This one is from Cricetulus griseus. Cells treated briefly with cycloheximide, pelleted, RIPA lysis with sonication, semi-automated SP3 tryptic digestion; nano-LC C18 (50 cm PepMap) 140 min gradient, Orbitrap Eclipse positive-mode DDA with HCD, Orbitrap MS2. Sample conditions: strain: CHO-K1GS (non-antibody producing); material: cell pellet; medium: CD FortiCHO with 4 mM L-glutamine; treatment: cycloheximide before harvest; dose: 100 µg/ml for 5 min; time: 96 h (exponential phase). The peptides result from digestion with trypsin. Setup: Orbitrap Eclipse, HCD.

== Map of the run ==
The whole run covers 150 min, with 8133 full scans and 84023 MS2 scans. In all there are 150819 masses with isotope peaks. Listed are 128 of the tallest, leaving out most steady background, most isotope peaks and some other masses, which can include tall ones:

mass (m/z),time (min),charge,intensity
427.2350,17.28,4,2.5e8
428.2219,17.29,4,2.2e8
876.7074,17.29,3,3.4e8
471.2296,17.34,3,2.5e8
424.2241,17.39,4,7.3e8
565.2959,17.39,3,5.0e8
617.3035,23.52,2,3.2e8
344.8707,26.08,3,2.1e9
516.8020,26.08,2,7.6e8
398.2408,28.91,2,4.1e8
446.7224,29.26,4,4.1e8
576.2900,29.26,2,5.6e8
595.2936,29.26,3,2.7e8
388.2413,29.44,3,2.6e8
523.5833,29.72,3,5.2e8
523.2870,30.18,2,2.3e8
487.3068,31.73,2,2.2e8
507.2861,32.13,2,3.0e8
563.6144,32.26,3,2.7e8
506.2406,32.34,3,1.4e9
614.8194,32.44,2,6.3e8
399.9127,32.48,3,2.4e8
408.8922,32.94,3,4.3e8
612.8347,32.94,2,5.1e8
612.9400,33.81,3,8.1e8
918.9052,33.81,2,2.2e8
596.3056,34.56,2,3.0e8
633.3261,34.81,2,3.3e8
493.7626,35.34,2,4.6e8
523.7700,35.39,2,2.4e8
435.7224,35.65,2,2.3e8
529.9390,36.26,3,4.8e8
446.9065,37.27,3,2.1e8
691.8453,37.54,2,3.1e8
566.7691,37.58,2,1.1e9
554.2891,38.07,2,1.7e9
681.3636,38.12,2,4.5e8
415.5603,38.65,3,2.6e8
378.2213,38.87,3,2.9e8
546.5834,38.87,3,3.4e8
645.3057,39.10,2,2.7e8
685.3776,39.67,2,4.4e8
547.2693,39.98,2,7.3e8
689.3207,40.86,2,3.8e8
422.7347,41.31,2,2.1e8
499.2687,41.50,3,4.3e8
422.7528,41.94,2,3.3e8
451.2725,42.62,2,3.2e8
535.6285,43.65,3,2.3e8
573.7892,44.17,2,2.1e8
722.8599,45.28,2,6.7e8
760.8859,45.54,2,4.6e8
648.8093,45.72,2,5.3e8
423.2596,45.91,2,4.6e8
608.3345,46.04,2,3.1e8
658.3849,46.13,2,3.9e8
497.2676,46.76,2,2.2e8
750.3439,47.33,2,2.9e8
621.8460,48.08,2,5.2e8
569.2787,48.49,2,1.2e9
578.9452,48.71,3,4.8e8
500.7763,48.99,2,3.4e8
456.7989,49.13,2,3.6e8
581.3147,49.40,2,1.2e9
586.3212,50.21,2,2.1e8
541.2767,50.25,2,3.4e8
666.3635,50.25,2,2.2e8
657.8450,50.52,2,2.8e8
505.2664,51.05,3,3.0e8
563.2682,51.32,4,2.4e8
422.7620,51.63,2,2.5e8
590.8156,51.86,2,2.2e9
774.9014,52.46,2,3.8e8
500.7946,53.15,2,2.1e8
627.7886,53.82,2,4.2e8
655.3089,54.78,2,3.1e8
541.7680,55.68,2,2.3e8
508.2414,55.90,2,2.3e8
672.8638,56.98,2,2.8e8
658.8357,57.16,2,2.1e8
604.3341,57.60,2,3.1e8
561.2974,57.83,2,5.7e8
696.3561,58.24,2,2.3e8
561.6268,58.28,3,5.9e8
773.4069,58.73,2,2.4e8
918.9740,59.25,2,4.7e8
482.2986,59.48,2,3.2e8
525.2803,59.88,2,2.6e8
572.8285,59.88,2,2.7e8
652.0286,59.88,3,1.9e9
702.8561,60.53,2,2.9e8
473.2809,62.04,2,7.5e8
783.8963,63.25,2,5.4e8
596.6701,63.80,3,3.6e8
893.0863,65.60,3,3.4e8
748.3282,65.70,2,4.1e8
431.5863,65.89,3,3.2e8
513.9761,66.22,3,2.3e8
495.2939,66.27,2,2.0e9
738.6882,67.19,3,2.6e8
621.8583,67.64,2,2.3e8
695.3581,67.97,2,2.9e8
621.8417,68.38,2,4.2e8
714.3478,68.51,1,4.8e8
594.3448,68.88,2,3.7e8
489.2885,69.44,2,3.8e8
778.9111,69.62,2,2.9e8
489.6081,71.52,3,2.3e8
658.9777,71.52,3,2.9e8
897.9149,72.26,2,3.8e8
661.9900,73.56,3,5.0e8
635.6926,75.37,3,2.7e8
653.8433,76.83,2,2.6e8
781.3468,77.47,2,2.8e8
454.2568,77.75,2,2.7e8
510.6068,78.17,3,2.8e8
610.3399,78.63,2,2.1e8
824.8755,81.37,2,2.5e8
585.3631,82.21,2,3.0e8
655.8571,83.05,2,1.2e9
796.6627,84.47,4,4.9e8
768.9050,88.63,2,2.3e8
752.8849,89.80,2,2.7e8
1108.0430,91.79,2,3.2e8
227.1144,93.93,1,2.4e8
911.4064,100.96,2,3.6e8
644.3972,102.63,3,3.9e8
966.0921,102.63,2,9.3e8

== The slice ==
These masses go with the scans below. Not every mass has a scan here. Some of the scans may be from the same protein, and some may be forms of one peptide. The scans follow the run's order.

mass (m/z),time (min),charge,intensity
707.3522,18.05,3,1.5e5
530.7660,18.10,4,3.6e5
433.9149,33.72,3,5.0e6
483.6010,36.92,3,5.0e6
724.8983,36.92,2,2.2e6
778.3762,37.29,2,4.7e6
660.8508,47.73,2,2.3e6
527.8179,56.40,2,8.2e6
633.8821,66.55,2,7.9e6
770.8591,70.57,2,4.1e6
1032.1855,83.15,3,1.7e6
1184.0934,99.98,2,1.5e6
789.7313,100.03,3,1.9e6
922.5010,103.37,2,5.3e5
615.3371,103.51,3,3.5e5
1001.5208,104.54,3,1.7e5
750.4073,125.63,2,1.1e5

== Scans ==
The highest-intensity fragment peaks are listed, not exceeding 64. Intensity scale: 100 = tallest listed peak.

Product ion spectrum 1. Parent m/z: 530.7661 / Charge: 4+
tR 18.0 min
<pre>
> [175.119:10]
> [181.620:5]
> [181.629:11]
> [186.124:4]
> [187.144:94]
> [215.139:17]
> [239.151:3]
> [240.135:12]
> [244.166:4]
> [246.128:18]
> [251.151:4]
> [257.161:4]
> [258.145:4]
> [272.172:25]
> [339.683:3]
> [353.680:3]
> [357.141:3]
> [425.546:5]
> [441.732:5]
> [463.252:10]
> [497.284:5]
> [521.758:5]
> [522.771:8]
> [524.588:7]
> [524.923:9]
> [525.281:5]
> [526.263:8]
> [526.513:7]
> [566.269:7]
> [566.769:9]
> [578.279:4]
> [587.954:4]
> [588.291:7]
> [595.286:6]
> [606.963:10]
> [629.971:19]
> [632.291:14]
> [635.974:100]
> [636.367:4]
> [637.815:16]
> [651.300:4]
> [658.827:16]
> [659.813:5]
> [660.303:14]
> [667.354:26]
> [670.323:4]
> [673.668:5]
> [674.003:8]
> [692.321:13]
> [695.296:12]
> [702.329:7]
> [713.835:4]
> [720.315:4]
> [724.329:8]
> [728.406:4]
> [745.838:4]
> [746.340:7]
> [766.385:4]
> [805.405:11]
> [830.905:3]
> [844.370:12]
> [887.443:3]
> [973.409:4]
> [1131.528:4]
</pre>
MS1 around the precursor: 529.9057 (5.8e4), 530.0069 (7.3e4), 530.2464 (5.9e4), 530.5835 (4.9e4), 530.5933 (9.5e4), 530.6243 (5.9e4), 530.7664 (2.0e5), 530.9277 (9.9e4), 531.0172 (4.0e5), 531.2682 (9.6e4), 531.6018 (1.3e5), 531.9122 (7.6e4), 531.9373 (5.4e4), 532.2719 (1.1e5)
Assignment: TLSGTEKEPDEKLNDTSQK, probability 99%
Protein: Zinc finger protein 106 (Znf106, G3H0X4)
Annotation:
187.144 a2
215.139 b2
257.161 y2-H2O
258.145 y2-NH3
425.546 y11(3+)
463.252 y4
522.771 y9-H2O(2+)
526.263 prec-H2O(4+)
526.513 prec-NH3(4+)
578.279 y5
587.954 y15(3+)
588.291 y15(3+)+i
606.963 y16(3+)
635.974 y17(3+)
637.815 y11(2+)
673.668 y18(3+)
674.003 y18(3+)+i
692.321 y6
766.385 y13(2+)
805.405 y7
830.905 y14(2+)

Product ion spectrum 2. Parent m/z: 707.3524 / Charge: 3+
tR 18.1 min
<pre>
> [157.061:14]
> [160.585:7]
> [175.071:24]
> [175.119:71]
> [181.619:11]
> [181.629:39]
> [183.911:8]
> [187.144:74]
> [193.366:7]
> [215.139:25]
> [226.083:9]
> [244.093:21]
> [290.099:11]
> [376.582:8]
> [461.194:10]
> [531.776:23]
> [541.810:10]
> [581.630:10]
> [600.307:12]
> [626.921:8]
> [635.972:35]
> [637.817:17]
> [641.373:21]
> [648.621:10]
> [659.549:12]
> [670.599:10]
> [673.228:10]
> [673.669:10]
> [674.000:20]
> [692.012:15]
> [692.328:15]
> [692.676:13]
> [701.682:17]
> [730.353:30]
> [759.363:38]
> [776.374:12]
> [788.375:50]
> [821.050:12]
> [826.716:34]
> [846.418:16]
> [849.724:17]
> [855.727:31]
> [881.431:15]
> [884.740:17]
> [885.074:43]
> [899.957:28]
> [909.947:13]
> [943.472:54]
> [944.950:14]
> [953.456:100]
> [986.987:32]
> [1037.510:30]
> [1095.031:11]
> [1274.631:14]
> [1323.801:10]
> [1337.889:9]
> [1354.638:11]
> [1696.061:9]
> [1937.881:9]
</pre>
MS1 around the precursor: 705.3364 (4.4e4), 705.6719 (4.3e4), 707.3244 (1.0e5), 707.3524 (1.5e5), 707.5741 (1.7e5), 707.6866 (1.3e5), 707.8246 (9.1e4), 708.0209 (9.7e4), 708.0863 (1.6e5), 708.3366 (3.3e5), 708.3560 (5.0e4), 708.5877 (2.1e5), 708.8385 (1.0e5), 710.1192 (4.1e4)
Same neutral mass as scan 1, at another charge and at about the same time. The peaks in common include scan 1's b2, y6, y11(2+), y17(3+) and y18(3+).
Assignment: TLSGTEKEPDEKLNDTSQK, probability 90%
Protein: Zinc finger protein 106 (Znf106, G3H0X4)
Annotation:
187.144 a2
215.139 b2
531.776 y9(2+)
635.972 y17(3+)
637.817 y11(2+)
673.669 y18(3+)
674.000 y18(3+)+i
692.328 y6
701.682 prec-NH3(3+)
788.375 y7-NH3
846.418 b8
881.431 y15(2+)
909.947 y16(2+)
943.472 b9
944.950 y17-NH3(2+)
953.456 y17(2+)
1274.631 y11

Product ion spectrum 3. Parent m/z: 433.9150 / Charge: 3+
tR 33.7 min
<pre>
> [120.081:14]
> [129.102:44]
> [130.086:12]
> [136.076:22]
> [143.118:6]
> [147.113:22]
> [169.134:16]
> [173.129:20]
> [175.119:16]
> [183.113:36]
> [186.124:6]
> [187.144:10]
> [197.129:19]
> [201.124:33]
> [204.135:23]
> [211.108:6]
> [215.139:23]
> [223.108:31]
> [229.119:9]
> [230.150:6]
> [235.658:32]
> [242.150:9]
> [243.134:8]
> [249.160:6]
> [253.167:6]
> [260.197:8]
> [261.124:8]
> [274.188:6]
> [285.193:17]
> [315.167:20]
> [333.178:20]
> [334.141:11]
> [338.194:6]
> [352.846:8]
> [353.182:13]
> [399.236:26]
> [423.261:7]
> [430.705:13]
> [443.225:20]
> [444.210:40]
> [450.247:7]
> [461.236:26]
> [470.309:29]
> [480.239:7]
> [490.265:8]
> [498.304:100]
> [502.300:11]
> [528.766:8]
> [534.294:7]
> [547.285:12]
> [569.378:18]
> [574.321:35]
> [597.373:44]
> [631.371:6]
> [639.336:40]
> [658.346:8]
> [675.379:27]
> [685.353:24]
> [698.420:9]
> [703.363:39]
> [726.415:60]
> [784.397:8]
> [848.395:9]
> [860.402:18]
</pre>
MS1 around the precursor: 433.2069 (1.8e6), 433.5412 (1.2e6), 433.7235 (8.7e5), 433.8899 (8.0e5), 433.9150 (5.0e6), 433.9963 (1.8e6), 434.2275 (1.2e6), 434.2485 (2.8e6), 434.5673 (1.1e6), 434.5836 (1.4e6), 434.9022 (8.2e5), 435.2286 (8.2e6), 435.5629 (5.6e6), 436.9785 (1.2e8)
Assignment: LEPVLSSSLAQR, probability 75% or something else, probability 25%
Protein: a variant or close relative of non-specific serine/threonine protein kinase (H671_xg19889, A0A061I1H8), if the peptide is right
Annotation:
175.119 y1
215.139 a2
243.134 b2
574.321 y5
726.415 b7

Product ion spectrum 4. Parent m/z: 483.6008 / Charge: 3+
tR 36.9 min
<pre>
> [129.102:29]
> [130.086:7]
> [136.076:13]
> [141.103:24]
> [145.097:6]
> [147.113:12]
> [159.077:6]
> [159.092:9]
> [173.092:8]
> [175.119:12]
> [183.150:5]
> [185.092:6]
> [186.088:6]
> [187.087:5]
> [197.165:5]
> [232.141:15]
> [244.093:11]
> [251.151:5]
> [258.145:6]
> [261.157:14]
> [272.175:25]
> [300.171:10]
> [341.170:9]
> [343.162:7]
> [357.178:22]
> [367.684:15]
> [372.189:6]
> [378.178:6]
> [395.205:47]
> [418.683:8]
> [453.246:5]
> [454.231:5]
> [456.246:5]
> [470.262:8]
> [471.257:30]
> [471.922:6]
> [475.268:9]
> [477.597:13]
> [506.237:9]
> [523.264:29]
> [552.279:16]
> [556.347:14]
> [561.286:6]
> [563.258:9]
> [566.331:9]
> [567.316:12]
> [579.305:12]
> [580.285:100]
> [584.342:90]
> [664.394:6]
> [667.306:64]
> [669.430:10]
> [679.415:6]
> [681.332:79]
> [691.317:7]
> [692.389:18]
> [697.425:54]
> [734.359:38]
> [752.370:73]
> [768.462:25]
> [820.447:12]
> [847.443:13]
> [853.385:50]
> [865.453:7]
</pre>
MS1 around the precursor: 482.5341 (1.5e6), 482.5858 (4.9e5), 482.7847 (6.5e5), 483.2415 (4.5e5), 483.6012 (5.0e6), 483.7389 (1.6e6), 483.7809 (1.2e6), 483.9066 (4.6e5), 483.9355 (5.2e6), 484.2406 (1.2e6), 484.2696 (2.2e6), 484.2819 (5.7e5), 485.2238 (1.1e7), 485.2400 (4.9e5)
Assignment: KVNELIATGQYGR, probability 99%
Protein: Large ribosomal subunit protein bL21m (Mrpl21, G3IEZ6)
Annotation:
136.076 imm Y
145.097 internal AT-CO
159.077 internal TG
173.092 internal AT
175.119 y1
186.088 internal GQ
232.141 y2
244.093 internal NE
341.170 y6(2+)
343.162 internal VNE
357.178 internal NEL
367.684 y7-H2O(2+)
378.178 y3-NH3
395.205 y3
453.246 b4-H2O
454.231 b4-NH3
456.246 internal VNEL
470.262 internal NELI
471.257 b4
477.597 prec-H2O(3+)
506.237 y4-NH3
523.264 y4
556.347 a5
563.258 y5-NH3
566.331 b5-H2O
567.316 b5-NH3
580.285 y5
584.342 b5
669.430 a6
679.415 b6-H2O
681.332 y6
697.425 b6
734.359 y7-H2O
752.370 y7
768.462 b7
847.443 y8-H2O
865.453 y8

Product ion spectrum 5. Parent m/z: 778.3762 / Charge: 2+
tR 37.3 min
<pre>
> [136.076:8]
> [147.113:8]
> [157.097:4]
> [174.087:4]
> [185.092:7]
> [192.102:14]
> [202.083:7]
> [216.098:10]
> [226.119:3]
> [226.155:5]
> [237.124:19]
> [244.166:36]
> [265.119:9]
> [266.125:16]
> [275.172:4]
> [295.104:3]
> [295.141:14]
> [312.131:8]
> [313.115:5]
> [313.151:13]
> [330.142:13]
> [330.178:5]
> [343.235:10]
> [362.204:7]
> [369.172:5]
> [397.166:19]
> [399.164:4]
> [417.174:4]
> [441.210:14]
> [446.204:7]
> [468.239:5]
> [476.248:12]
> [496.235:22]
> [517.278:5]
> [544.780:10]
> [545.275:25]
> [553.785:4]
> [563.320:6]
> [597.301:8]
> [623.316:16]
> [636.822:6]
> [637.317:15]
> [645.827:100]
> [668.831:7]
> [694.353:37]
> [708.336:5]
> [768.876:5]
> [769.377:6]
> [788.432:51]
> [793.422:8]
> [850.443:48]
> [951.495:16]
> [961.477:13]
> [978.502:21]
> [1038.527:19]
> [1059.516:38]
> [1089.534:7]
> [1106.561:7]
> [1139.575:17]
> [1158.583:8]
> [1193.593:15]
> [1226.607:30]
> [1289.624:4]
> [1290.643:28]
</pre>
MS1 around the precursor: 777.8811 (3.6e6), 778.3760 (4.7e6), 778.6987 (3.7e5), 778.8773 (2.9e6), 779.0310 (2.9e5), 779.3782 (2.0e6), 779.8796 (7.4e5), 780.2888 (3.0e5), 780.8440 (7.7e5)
Assignment: NSQSTSYPQGYVPK, probability 99%
Protein: Large ribosomal subunit protein bL21m (Mrpl21, G3IEZ6)
Annotation:
136.076 imm Y
147.113 y1
174.087 a2
202.083 b2
226.155 y2-H2O
244.166 y2
312.131 b3-H2O
313.115 b3-NH3
330.142 b3
343.235 y3
399.164 b4-H2O
417.174 b4
446.204 internal YPQG
476.248 y8(2+)
545.275 internal PQGYV
563.320 y5
668.831 y12-H2O(2+)
769.377 prec-H2O(2+)
788.432 y7
951.495 y8
1038.527 y9
1139.575 y10
1226.607 y11

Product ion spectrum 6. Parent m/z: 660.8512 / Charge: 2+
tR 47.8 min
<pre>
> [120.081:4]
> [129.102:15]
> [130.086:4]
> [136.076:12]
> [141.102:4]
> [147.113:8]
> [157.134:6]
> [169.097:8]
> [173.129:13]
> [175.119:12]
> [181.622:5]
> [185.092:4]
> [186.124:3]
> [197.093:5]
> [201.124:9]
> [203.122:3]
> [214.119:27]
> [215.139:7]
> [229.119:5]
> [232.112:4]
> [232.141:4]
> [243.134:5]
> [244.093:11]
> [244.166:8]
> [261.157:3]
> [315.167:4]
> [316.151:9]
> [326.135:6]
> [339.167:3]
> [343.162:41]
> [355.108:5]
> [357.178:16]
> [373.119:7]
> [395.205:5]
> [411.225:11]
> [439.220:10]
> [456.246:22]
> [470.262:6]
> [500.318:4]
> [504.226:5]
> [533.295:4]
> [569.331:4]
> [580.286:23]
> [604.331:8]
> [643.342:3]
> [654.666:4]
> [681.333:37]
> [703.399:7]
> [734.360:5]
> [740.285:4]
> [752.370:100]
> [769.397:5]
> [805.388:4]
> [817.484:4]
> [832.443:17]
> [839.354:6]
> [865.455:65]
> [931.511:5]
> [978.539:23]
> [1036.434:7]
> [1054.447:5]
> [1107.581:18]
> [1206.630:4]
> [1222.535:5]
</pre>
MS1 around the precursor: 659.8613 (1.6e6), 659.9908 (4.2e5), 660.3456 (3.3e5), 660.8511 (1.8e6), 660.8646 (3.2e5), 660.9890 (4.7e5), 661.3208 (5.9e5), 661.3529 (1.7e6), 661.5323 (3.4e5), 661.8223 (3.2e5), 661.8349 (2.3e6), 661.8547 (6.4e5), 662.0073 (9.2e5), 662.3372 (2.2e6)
Relative to scan 4, the neutral mass is about 128.09 Da lighter. The peaks in common include that scan's y1, y2, y3, y5, y6, y7 and y8. Moved by the same mass: scan 4's b4 to 343.162 (b3 here), b5 to 456.246 (b4 here), b6 to 569.331 (b5 here).
Assignment: VNELIATGQYGR, probability 99%
Protein: Large ribosomal subunit protein bL21m (Mrpl21, G3IEZ6)
Annotation:
136.076 imm Y
175.119 y1
186.124 a2
197.093 b2-NH3
214.119 b2
215.139 internal EL-CO
232.141 y2
243.134 internal EL
244.093 internal NE
315.167 a3
326.135 b3-NH3
339.167 internal NEL-H2O
343.162 b3
357.178 internal NEL
395.205 y3
439.220 b4-NH3
456.246 b4
470.262 internal NELI
569.331 b5
580.286 y5
681.333 y6
734.360 y7-H2O
752.370 y7
865.455 y8
978.539 y9
1107.581 y10

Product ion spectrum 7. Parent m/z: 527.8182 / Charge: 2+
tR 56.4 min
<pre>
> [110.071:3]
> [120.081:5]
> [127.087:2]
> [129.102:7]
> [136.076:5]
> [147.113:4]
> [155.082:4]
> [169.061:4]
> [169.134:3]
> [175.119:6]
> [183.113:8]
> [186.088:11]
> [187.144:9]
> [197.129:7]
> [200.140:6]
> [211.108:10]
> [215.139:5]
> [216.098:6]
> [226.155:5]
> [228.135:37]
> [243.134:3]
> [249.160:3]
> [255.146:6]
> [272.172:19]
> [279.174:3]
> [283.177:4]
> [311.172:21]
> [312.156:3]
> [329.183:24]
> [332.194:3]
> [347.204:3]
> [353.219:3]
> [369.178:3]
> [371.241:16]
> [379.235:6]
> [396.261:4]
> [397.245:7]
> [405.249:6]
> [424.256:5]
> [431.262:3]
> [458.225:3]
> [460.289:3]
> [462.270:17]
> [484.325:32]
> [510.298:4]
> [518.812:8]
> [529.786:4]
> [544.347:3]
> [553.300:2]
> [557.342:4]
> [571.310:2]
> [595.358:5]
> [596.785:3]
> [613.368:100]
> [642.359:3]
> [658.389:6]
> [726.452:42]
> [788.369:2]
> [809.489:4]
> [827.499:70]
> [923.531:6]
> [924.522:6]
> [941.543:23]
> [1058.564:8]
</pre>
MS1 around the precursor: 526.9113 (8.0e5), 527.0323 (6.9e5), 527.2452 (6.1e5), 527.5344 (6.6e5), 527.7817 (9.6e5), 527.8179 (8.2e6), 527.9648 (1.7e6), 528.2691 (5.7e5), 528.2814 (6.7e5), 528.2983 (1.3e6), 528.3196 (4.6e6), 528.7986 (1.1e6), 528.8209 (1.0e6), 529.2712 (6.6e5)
Assignment: INTIEIVPR, probability 99%
Protein: Large ribosomal subunit protein bL21m (Mrpl21, G3IEZ6)
Annotation:
169.134 internal VP-CO
175.119 y1
187.144 internal TI-CO
197.129 internal VP
200.140 a2
211.108 b2-NH3
215.139 internal TI
216.098 internal NT
228.135 b2
243.134 internal IE
255.146 y2-NH3
272.172 y2
311.172 b3-H2O
312.156 b3-NH3
329.183 b3
371.241 y3
405.249 y7-H2O(2+)
424.256 b4-H2O
458.225 internal NTIE
462.270 y8-H2O(2+)
484.325 y4
518.812 prec-H2O(2+)
553.300 b5-H2O
571.310 b5
595.358 y5-H2O
613.368 y5
726.452 y6
809.489 y7-H2O
827.499 y7
923.531 y8-H2O
924.522 y8-NH3
941.543 y8
Further peaks fit a co-eluting peptide: GQLPKPFAEGPLATR, charge 3, m/z 527.96; its peaks: b2 186.088, y3 347.204, y4 460.289, y5 557.342, y10 1058.564

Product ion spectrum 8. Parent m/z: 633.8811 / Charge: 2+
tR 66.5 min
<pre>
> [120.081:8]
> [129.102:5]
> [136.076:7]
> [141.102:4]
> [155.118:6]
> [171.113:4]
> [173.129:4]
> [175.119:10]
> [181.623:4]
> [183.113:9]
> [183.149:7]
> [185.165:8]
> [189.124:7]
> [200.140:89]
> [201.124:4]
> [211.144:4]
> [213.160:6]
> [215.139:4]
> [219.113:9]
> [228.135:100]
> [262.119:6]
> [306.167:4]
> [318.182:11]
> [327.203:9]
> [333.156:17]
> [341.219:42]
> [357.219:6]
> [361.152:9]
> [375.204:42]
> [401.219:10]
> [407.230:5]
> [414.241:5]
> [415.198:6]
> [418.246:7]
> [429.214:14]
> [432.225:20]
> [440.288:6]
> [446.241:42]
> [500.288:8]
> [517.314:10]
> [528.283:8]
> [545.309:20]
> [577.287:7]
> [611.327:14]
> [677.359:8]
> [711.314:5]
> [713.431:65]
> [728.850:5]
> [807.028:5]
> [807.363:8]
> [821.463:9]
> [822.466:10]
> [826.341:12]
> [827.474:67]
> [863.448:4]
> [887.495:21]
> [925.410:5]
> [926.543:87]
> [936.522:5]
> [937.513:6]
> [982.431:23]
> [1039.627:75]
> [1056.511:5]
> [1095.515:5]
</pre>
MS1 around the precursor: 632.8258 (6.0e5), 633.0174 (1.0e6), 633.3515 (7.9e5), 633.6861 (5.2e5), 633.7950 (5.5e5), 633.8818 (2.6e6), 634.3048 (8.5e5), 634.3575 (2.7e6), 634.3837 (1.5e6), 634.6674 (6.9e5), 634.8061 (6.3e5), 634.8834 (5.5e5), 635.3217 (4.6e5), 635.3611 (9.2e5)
Assignment: NIIVNPQTVLR, probability 99%
Protein: Large ribosomal subunit protein bL21m (Mrpl21, G3IEZ6)
Annotation:
173.129 internal TV-CO
175.119 y1
183.113 internal TV-H2O
185.165 internal IV-CO
200.140 a2
201.124 internal TV
213.160 internal IV
228.135 b2
327.203 internal IVN
341.219 b3
357.219 y6(2+)
414.241 y7(2+)
440.288 b4
713.431 y6
827.474 y7
926.543 y8
1039.627 y9

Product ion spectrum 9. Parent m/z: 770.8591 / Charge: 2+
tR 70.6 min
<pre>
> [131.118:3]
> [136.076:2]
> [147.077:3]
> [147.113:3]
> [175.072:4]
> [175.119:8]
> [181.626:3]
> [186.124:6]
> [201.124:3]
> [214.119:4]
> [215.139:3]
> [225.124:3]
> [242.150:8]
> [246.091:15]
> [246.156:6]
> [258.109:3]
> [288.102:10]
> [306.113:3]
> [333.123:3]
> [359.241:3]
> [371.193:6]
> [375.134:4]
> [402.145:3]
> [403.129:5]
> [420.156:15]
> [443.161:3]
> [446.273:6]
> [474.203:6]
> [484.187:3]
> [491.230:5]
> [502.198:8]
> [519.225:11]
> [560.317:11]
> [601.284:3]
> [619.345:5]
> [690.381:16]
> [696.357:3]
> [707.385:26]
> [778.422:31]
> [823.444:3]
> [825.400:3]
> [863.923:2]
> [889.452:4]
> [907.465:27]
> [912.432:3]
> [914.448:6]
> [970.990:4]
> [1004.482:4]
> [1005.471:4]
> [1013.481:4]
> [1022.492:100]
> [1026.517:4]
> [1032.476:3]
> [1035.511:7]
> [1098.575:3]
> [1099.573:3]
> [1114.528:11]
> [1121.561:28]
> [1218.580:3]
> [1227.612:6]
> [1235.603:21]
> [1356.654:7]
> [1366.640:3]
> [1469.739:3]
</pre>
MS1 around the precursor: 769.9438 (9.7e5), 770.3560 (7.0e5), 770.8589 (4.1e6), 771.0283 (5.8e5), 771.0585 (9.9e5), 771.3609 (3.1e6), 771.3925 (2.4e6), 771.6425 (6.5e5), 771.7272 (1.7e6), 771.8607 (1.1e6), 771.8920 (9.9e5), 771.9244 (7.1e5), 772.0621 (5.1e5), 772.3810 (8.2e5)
Assignment: SSMNVDEAFNSLAR, probability 99%
Protein: Ras-related protein Rab-13 (Rab13, A0A8C2MV92)
Annotation:
147.077 a2
175.072 b2
175.119 y1
186.124 internal NV-CO
201.124 internal SL
214.119 internal NV
246.091 internal MN
246.156 y2
288.102 b3-H2O
306.113 b3
333.123 internal SMN
359.241 y3
402.145 b4-H2O
403.129 b4-NH3
420.156 b4
446.273 y4
491.230 a5
502.198 b5-NH3
519.225 b5
560.317 y5
707.385 y6
778.422 y7
889.452 y8-H2O
907.465 y8
1004.482 y9-H2O
1005.471 y9-NH3
1022.492 y9
1121.561 y10
1218.580 y11-NH3
1235.603 y11
1366.640 y12
Further peaks fit a co-eluting peptide: IQEITEQLEITTSEYEKEK, charge 3, m/z 771.06; its peaks: y1 147.113, b2 242.150, b3 371.193, y5 696.357, y6 825.400, y7 912.432, y8 1013.481, y9 1114.528, y10 1227.612, y11 1356.654, y12 1469.739

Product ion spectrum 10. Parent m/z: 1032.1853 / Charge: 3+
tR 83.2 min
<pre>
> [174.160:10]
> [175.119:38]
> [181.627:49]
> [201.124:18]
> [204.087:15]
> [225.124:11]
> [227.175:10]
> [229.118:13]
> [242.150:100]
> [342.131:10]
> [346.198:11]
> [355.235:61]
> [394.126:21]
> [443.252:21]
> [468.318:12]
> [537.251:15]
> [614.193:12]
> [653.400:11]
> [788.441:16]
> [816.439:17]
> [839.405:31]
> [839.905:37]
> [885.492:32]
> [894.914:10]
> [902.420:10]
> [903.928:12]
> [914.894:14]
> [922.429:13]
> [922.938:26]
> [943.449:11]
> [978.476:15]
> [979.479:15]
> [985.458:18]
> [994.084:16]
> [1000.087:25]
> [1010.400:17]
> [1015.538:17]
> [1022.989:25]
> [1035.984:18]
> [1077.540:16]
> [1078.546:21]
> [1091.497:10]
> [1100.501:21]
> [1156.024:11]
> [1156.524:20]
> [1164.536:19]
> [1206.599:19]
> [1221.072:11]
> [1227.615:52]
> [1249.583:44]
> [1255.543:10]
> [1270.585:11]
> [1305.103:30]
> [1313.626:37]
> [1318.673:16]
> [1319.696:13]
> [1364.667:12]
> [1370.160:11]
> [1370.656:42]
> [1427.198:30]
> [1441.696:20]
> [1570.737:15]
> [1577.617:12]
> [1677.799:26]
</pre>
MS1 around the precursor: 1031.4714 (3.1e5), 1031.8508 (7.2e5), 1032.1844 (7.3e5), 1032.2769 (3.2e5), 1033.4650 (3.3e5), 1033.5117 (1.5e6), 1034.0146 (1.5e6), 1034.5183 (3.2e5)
Assignment: IQILQGLQETYEPSEHPDQAPC[Carbamidomethyl]SLIAR at M+1, probability 99%
Protein: Zinc finger protein 106 (Znf106, G3H0X4)
Annotation:
175.119 y1
201.124 internal SL
225.124 b2-NH3
227.175 internal IL
242.150 b2
355.235 b3
468.318 b4
653.400 b6
816.439 y7
839.405 y15(2+)
839.905 y15(2+)+i
894.914 y16-H2O(2+)
903.928 y16(2+)
985.458 y17(2+)
1015.538 y9
1035.984 y18(2+)
1091.497 y19-H2O(2+)
1100.501 y19(2+)
1156.024 y20-NH3(2+)
1156.524 y20-NH3(2+)+i
1164.536 y20(2+)
1221.072 y21(2+)
1227.615 y11
1249.583 y22(2+)
1305.103 y23-NH3(2+)
1313.626 y23(2+)
1364.667 y12
1370.160 y24(2+)
1370.656 y24(2+)+i
1677.799 y15

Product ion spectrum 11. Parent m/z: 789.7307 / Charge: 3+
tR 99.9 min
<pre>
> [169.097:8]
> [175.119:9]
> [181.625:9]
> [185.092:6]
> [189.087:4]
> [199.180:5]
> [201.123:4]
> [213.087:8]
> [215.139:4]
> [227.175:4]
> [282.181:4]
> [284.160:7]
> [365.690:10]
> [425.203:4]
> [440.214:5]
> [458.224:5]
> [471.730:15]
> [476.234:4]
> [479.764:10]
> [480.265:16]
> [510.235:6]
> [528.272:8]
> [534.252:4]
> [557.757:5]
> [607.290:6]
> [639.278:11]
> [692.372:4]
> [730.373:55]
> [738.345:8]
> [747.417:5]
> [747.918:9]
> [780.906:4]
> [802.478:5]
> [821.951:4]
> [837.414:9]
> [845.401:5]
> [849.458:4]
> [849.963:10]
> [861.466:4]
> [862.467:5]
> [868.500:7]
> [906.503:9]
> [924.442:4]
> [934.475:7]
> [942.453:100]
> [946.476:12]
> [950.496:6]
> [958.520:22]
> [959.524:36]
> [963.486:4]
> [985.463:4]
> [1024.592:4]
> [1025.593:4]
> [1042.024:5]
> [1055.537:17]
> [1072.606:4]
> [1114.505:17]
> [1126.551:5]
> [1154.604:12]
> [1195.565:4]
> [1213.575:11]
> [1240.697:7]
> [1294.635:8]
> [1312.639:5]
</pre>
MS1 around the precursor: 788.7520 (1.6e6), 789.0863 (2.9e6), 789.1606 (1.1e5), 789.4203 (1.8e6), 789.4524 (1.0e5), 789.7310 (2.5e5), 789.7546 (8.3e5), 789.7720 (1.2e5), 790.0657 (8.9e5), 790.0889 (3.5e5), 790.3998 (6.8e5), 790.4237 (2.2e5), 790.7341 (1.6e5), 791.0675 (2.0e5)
Assignment: TSLSSPPWEEVVLPDPVEETR, probability 99%
Protein: Large ribosomal subunit protein bL21m (Mrpl21, G3IEZ6)
Annotation:
175.119 y1
185.092 internal SP
189.087 b2
201.123 internal SL
213.087 internal PD
284.160 b3-H2O
365.690 y6(2+)
458.224 b5-H2O
471.730 y8(2+)
476.234 b5
510.235 internal PPWE
528.272 y9(2+)
534.252 y4
639.278 internal PPWEE
730.373 y6
738.345 internal PPWEEV
845.401 y7
924.442 y8-H2O
942.453 y8
946.476 y16(2+)
985.463 b9
1055.537 y9
1114.505 b10
1154.604 y10
1195.565 b11-H2O
1213.575 b11
1294.635 b12-H2O
1312.639 b12

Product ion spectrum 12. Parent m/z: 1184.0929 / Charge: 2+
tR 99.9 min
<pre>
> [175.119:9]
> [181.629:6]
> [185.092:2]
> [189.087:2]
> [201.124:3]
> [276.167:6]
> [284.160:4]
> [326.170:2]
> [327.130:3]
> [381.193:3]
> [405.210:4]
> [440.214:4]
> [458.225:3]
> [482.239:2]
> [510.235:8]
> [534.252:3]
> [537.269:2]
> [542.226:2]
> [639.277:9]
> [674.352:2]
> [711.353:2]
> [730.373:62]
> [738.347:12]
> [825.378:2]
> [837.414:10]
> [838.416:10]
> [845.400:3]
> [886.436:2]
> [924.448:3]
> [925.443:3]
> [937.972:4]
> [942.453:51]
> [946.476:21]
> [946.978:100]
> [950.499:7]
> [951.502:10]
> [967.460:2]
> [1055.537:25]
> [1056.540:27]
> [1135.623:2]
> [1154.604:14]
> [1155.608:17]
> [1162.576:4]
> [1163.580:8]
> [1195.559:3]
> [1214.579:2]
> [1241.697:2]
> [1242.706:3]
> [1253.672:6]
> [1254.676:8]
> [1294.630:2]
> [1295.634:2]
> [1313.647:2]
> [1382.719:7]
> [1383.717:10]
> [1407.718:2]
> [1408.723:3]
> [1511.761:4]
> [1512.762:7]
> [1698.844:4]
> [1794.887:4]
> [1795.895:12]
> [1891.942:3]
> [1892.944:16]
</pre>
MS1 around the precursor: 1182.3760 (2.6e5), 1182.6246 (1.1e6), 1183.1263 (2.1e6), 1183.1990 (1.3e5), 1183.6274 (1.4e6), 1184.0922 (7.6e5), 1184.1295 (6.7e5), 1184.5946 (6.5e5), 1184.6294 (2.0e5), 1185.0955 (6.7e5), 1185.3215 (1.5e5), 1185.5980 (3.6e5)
The same neutral mass as scan 11, in a different charge state and at about the same time. The peaks in common include that scan's y1, y4, y6, y7, y8, y9, y10 and y16(2+).
Assignment: TSLSSPPWEEVVLPDPVEETR, probability 99%
Protein: Large ribosomal subunit protein bL21m (Mrpl21, G3IEZ6)
Annotation:
175.119 y1
185.092 internal SP
189.087 b2
201.124 internal SL
276.167 y2
284.160 b3-H2O
326.170 internal LPD
381.193 internal PPW
405.210 y3
458.225 b5-H2O
510.235 internal PPWE
534.252 y4
542.226 internal PWEE
639.277 internal PPWEE
730.373 y6
738.347 internal PPWEEV
838.416 b8-H2O
845.400 y7
924.448 y8-H2O
942.453 y8
946.476 y16(2+)
967.460 b9-H2O
1055.537 y9
1056.540 y9+i
1154.604 y10
1155.608 y10+i
1195.559 b11-H2O
1253.672 y11
1254.676 y11+i
1294.630 b12-H2O
1295.634 b12-H2O+i
1382.719 y12
1383.717 y12+i
1407.718 b13-H2O
1408.723 b13-H2O+i
1511.761 y13
1794.887 y15
1891.942 y16

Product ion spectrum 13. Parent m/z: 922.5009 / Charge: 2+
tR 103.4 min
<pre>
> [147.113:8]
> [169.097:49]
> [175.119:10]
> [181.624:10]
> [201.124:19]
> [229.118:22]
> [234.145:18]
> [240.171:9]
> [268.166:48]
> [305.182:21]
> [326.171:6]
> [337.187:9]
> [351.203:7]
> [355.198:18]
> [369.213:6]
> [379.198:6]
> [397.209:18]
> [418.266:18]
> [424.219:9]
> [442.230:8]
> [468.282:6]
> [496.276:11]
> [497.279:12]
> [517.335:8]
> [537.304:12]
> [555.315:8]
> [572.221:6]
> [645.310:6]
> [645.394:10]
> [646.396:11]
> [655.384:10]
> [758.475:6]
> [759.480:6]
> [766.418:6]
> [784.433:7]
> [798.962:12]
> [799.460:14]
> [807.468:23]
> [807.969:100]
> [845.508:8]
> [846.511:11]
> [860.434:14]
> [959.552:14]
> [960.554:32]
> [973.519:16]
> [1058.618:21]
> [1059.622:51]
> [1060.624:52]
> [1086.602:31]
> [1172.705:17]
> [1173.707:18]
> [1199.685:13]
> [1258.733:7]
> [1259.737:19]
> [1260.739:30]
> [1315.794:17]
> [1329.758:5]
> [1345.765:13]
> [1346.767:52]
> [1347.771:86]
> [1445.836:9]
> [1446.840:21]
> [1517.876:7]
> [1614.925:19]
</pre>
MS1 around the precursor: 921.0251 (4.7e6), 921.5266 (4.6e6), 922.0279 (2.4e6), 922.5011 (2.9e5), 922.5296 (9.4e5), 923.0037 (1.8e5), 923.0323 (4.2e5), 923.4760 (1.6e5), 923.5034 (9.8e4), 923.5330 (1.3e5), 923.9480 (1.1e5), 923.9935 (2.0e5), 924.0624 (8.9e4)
Assignment: VTSEDLILIENELDIK, probability 90%
Protein: Large ribosomal subunit protein bL21m (Mrpl21, G3IEZ6)
Annotation:
147.113 y1
201.124 b2
645.310 b6
860.434 y7
973.519 y8
1086.602 y9
1199.685 y10
Further peaks fit a co-eluting peptide: VEPAVSSIVNSIQVLASK, charge 2, m/z 921.03; its peaks: b2 229.118, y2 234.145, y3 305.182, b3 326.171, b4 397.209, y4 418.266, b5 496.276, y5 517.335, y6 645.394, y7 758.475, y8 845.508, y9 959.552, y10 1058.618, y12 1258.733, y13 1345.765

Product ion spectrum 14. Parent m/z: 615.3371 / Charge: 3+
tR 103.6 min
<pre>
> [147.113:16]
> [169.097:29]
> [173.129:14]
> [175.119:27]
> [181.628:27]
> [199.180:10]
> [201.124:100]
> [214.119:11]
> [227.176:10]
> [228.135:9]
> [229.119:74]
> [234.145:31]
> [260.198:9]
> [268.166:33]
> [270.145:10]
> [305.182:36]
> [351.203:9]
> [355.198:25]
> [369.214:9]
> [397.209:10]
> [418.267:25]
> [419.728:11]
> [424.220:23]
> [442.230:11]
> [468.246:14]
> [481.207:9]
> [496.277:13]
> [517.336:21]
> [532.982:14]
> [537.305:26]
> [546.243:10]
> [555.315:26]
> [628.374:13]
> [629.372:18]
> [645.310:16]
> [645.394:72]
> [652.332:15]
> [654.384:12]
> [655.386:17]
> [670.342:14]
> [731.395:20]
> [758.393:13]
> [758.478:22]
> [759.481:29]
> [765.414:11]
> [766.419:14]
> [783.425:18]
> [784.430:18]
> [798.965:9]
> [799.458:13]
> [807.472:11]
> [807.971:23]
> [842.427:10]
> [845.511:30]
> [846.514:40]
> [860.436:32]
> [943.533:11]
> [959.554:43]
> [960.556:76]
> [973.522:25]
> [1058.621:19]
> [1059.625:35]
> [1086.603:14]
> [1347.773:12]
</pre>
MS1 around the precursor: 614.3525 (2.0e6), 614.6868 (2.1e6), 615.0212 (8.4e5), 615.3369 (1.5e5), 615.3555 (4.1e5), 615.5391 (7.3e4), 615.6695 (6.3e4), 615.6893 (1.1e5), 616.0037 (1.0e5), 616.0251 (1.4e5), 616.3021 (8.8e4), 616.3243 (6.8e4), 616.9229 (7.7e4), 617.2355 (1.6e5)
Same neutral mass as scan 13, in a different charge state and at about the same time. Shared peaks include scan 13's b2, b6, y1, y7, y8 and y9.
Assignment: VTSEDLILIENELDIK, probability 99%
Protein: Large ribosomal subunit protein bL21m (Mrpl21, G3IEZ6)
Annotation:
147.113 y1
173.129 a2
201.124 b2
260.198 y2
270.145 b3-H2O
645.310 b6
731.395 y6
758.393 b7
842.427 y7-H2O
860.436 y7
973.522 y8
1086.603 y9
Further peaks fit a co-eluting peptide: VEPAVSSIVNSIQVLASK, charge 3, m/z 614.35; its peaks: b2 229.119, y2 234.145, y3 305.182, b4 397.209, y4 418.267, b5 496.277, y5 517.336, y6 645.394, b7 670.342, y7 758.478, b8 783.425, y8 845.511, y9 959.554, y10 1058.621

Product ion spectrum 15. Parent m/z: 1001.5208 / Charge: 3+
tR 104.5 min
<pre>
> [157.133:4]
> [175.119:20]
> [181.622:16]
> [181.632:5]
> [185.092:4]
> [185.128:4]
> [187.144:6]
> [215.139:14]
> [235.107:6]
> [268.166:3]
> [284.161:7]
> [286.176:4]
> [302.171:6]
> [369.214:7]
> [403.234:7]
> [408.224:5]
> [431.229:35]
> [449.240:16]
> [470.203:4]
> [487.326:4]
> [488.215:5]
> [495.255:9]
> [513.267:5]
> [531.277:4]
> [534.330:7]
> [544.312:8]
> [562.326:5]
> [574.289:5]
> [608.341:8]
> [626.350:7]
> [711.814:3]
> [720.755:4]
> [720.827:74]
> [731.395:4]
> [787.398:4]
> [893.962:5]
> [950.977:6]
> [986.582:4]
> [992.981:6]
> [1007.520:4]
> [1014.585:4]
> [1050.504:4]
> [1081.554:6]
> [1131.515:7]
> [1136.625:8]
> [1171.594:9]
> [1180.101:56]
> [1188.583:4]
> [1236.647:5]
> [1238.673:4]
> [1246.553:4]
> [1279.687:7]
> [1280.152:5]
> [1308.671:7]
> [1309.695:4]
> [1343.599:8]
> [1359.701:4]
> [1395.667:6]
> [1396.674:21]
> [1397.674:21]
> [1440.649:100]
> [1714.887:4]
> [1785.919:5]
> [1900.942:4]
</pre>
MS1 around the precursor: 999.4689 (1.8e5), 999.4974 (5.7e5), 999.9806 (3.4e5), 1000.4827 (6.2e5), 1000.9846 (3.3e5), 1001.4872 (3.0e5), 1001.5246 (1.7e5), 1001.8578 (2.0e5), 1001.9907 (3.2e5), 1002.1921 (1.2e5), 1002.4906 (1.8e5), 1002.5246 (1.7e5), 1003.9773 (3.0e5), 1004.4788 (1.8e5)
Assignment: ALTTGSLPTFIDAGSNFASHAIVEDNLIK, probability 99%
Protein: GPI ethanolamine phosphate transferase 3, catalytic subunit (I79_012144, G3HN14)
Annotation:
157.133 a2
185.128 b2
187.144 y3(2+)
268.166 b3-H2O
286.176 b3
369.214 b4-H2O
487.326 y4
513.267 b6-H2O
531.277 b6
574.289 internal PTFID
626.350 b7-H2O
731.395 y6
950.977 y18(2+)
1007.520 y19(2+)
1014.585 y9
1171.594 y22-NH3(2+)
1180.101 y22(2+)
1236.647 y23(2+)
1238.673 y11
1280.152 y24(2+)
1308.671 y25(2+)
1309.695 y12
1714.887 y16
1785.919 y17
1900.942 y18
Further peaks fit a co-eluting peptide: TISFIPPDGEFELMSYR, charge 2, m/z 1001.49; its peaks: y1 175.119, b2 215.139, b3 302.171, b4 449.240, b5 562.326, y9 1131.515, y11 1343.599, y12 1440.649

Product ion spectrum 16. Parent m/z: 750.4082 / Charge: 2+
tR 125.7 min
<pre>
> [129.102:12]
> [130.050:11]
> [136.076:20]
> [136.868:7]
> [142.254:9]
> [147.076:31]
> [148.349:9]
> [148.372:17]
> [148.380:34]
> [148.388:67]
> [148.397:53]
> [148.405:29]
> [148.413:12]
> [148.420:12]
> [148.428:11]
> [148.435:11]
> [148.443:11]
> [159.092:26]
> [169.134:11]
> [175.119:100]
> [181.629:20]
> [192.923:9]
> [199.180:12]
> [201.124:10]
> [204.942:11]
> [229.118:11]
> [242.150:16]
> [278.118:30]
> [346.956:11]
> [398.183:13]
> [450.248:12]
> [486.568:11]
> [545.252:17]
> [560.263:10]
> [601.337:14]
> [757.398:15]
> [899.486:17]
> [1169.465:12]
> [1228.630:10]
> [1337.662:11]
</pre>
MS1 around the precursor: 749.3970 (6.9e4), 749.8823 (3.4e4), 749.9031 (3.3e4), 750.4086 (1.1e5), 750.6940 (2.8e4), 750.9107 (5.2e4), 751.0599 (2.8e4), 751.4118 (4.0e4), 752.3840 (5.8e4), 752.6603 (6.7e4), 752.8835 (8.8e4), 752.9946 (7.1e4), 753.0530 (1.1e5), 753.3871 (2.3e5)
Assignment: no reliable match

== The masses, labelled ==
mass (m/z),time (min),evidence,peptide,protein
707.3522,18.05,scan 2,TLSGTEKEPDEKLNDTSQK,Znf106
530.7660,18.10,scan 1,TLSGTEKEPDEKLNDTSQK,Znf106
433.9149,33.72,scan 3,LEPVLSSSLAQR (uncertain),"a variant or close relative of non-specific serine/threonine protein kinase (A0A061I1H8), if the peptide is right"
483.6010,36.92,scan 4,KVNELIATGQYGR,Mrpl21
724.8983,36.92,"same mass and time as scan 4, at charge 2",KVNELIATGQYGR,Mrpl21
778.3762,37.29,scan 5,NSQSTSYPQGYVPK,Mrpl21
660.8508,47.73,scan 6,VNELIATGQYGR,Mrpl21
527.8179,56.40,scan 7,INTIEIVPR,Mrpl21
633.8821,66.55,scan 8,NIIVNPQTVLR,Mrpl21
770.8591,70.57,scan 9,SSMNVDEAFNSLAR,Rab13
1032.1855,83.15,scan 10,IQILQGLQETYEPSEHPDQAPC[Carbamidomethyl]SLIAR at M+1,Znf106
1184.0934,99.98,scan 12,TSLSSPPWEEVVLPDPVEETR,Mrpl21
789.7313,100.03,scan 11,TSLSSPPWEEVVLPDPVEETR,Mrpl21
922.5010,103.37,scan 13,VTSEDLILIENELDIK,Mrpl21
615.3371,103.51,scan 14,VTSEDLILIENELDIK,Mrpl21
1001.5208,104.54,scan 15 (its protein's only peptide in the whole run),ALTTGSLPTFIDAGSNFASHAIVEDNLIK,"GPI ethanolamine phosphate transferase 3, catalytic subunit (G3HN14) (rests on one peptide)"
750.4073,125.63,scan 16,unassigned,-

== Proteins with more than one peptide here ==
- Scans 1, 2 and 10: 2 peptides of Zinc finger protein 106 (Znf106, G3H0X4). These scans cover residues 535-553 and 1118-1144 of its 1884 residues.
- Scans 4, 5, 6, 7, 8, 11, 12, 13 and 14: 7 peptides of Large ribosomal subunit protein bL21m (Mrpl21, G3IEZ6). These scans cover residues 44-78, 86-98, 112-127 and 188-207 of its 209 residues.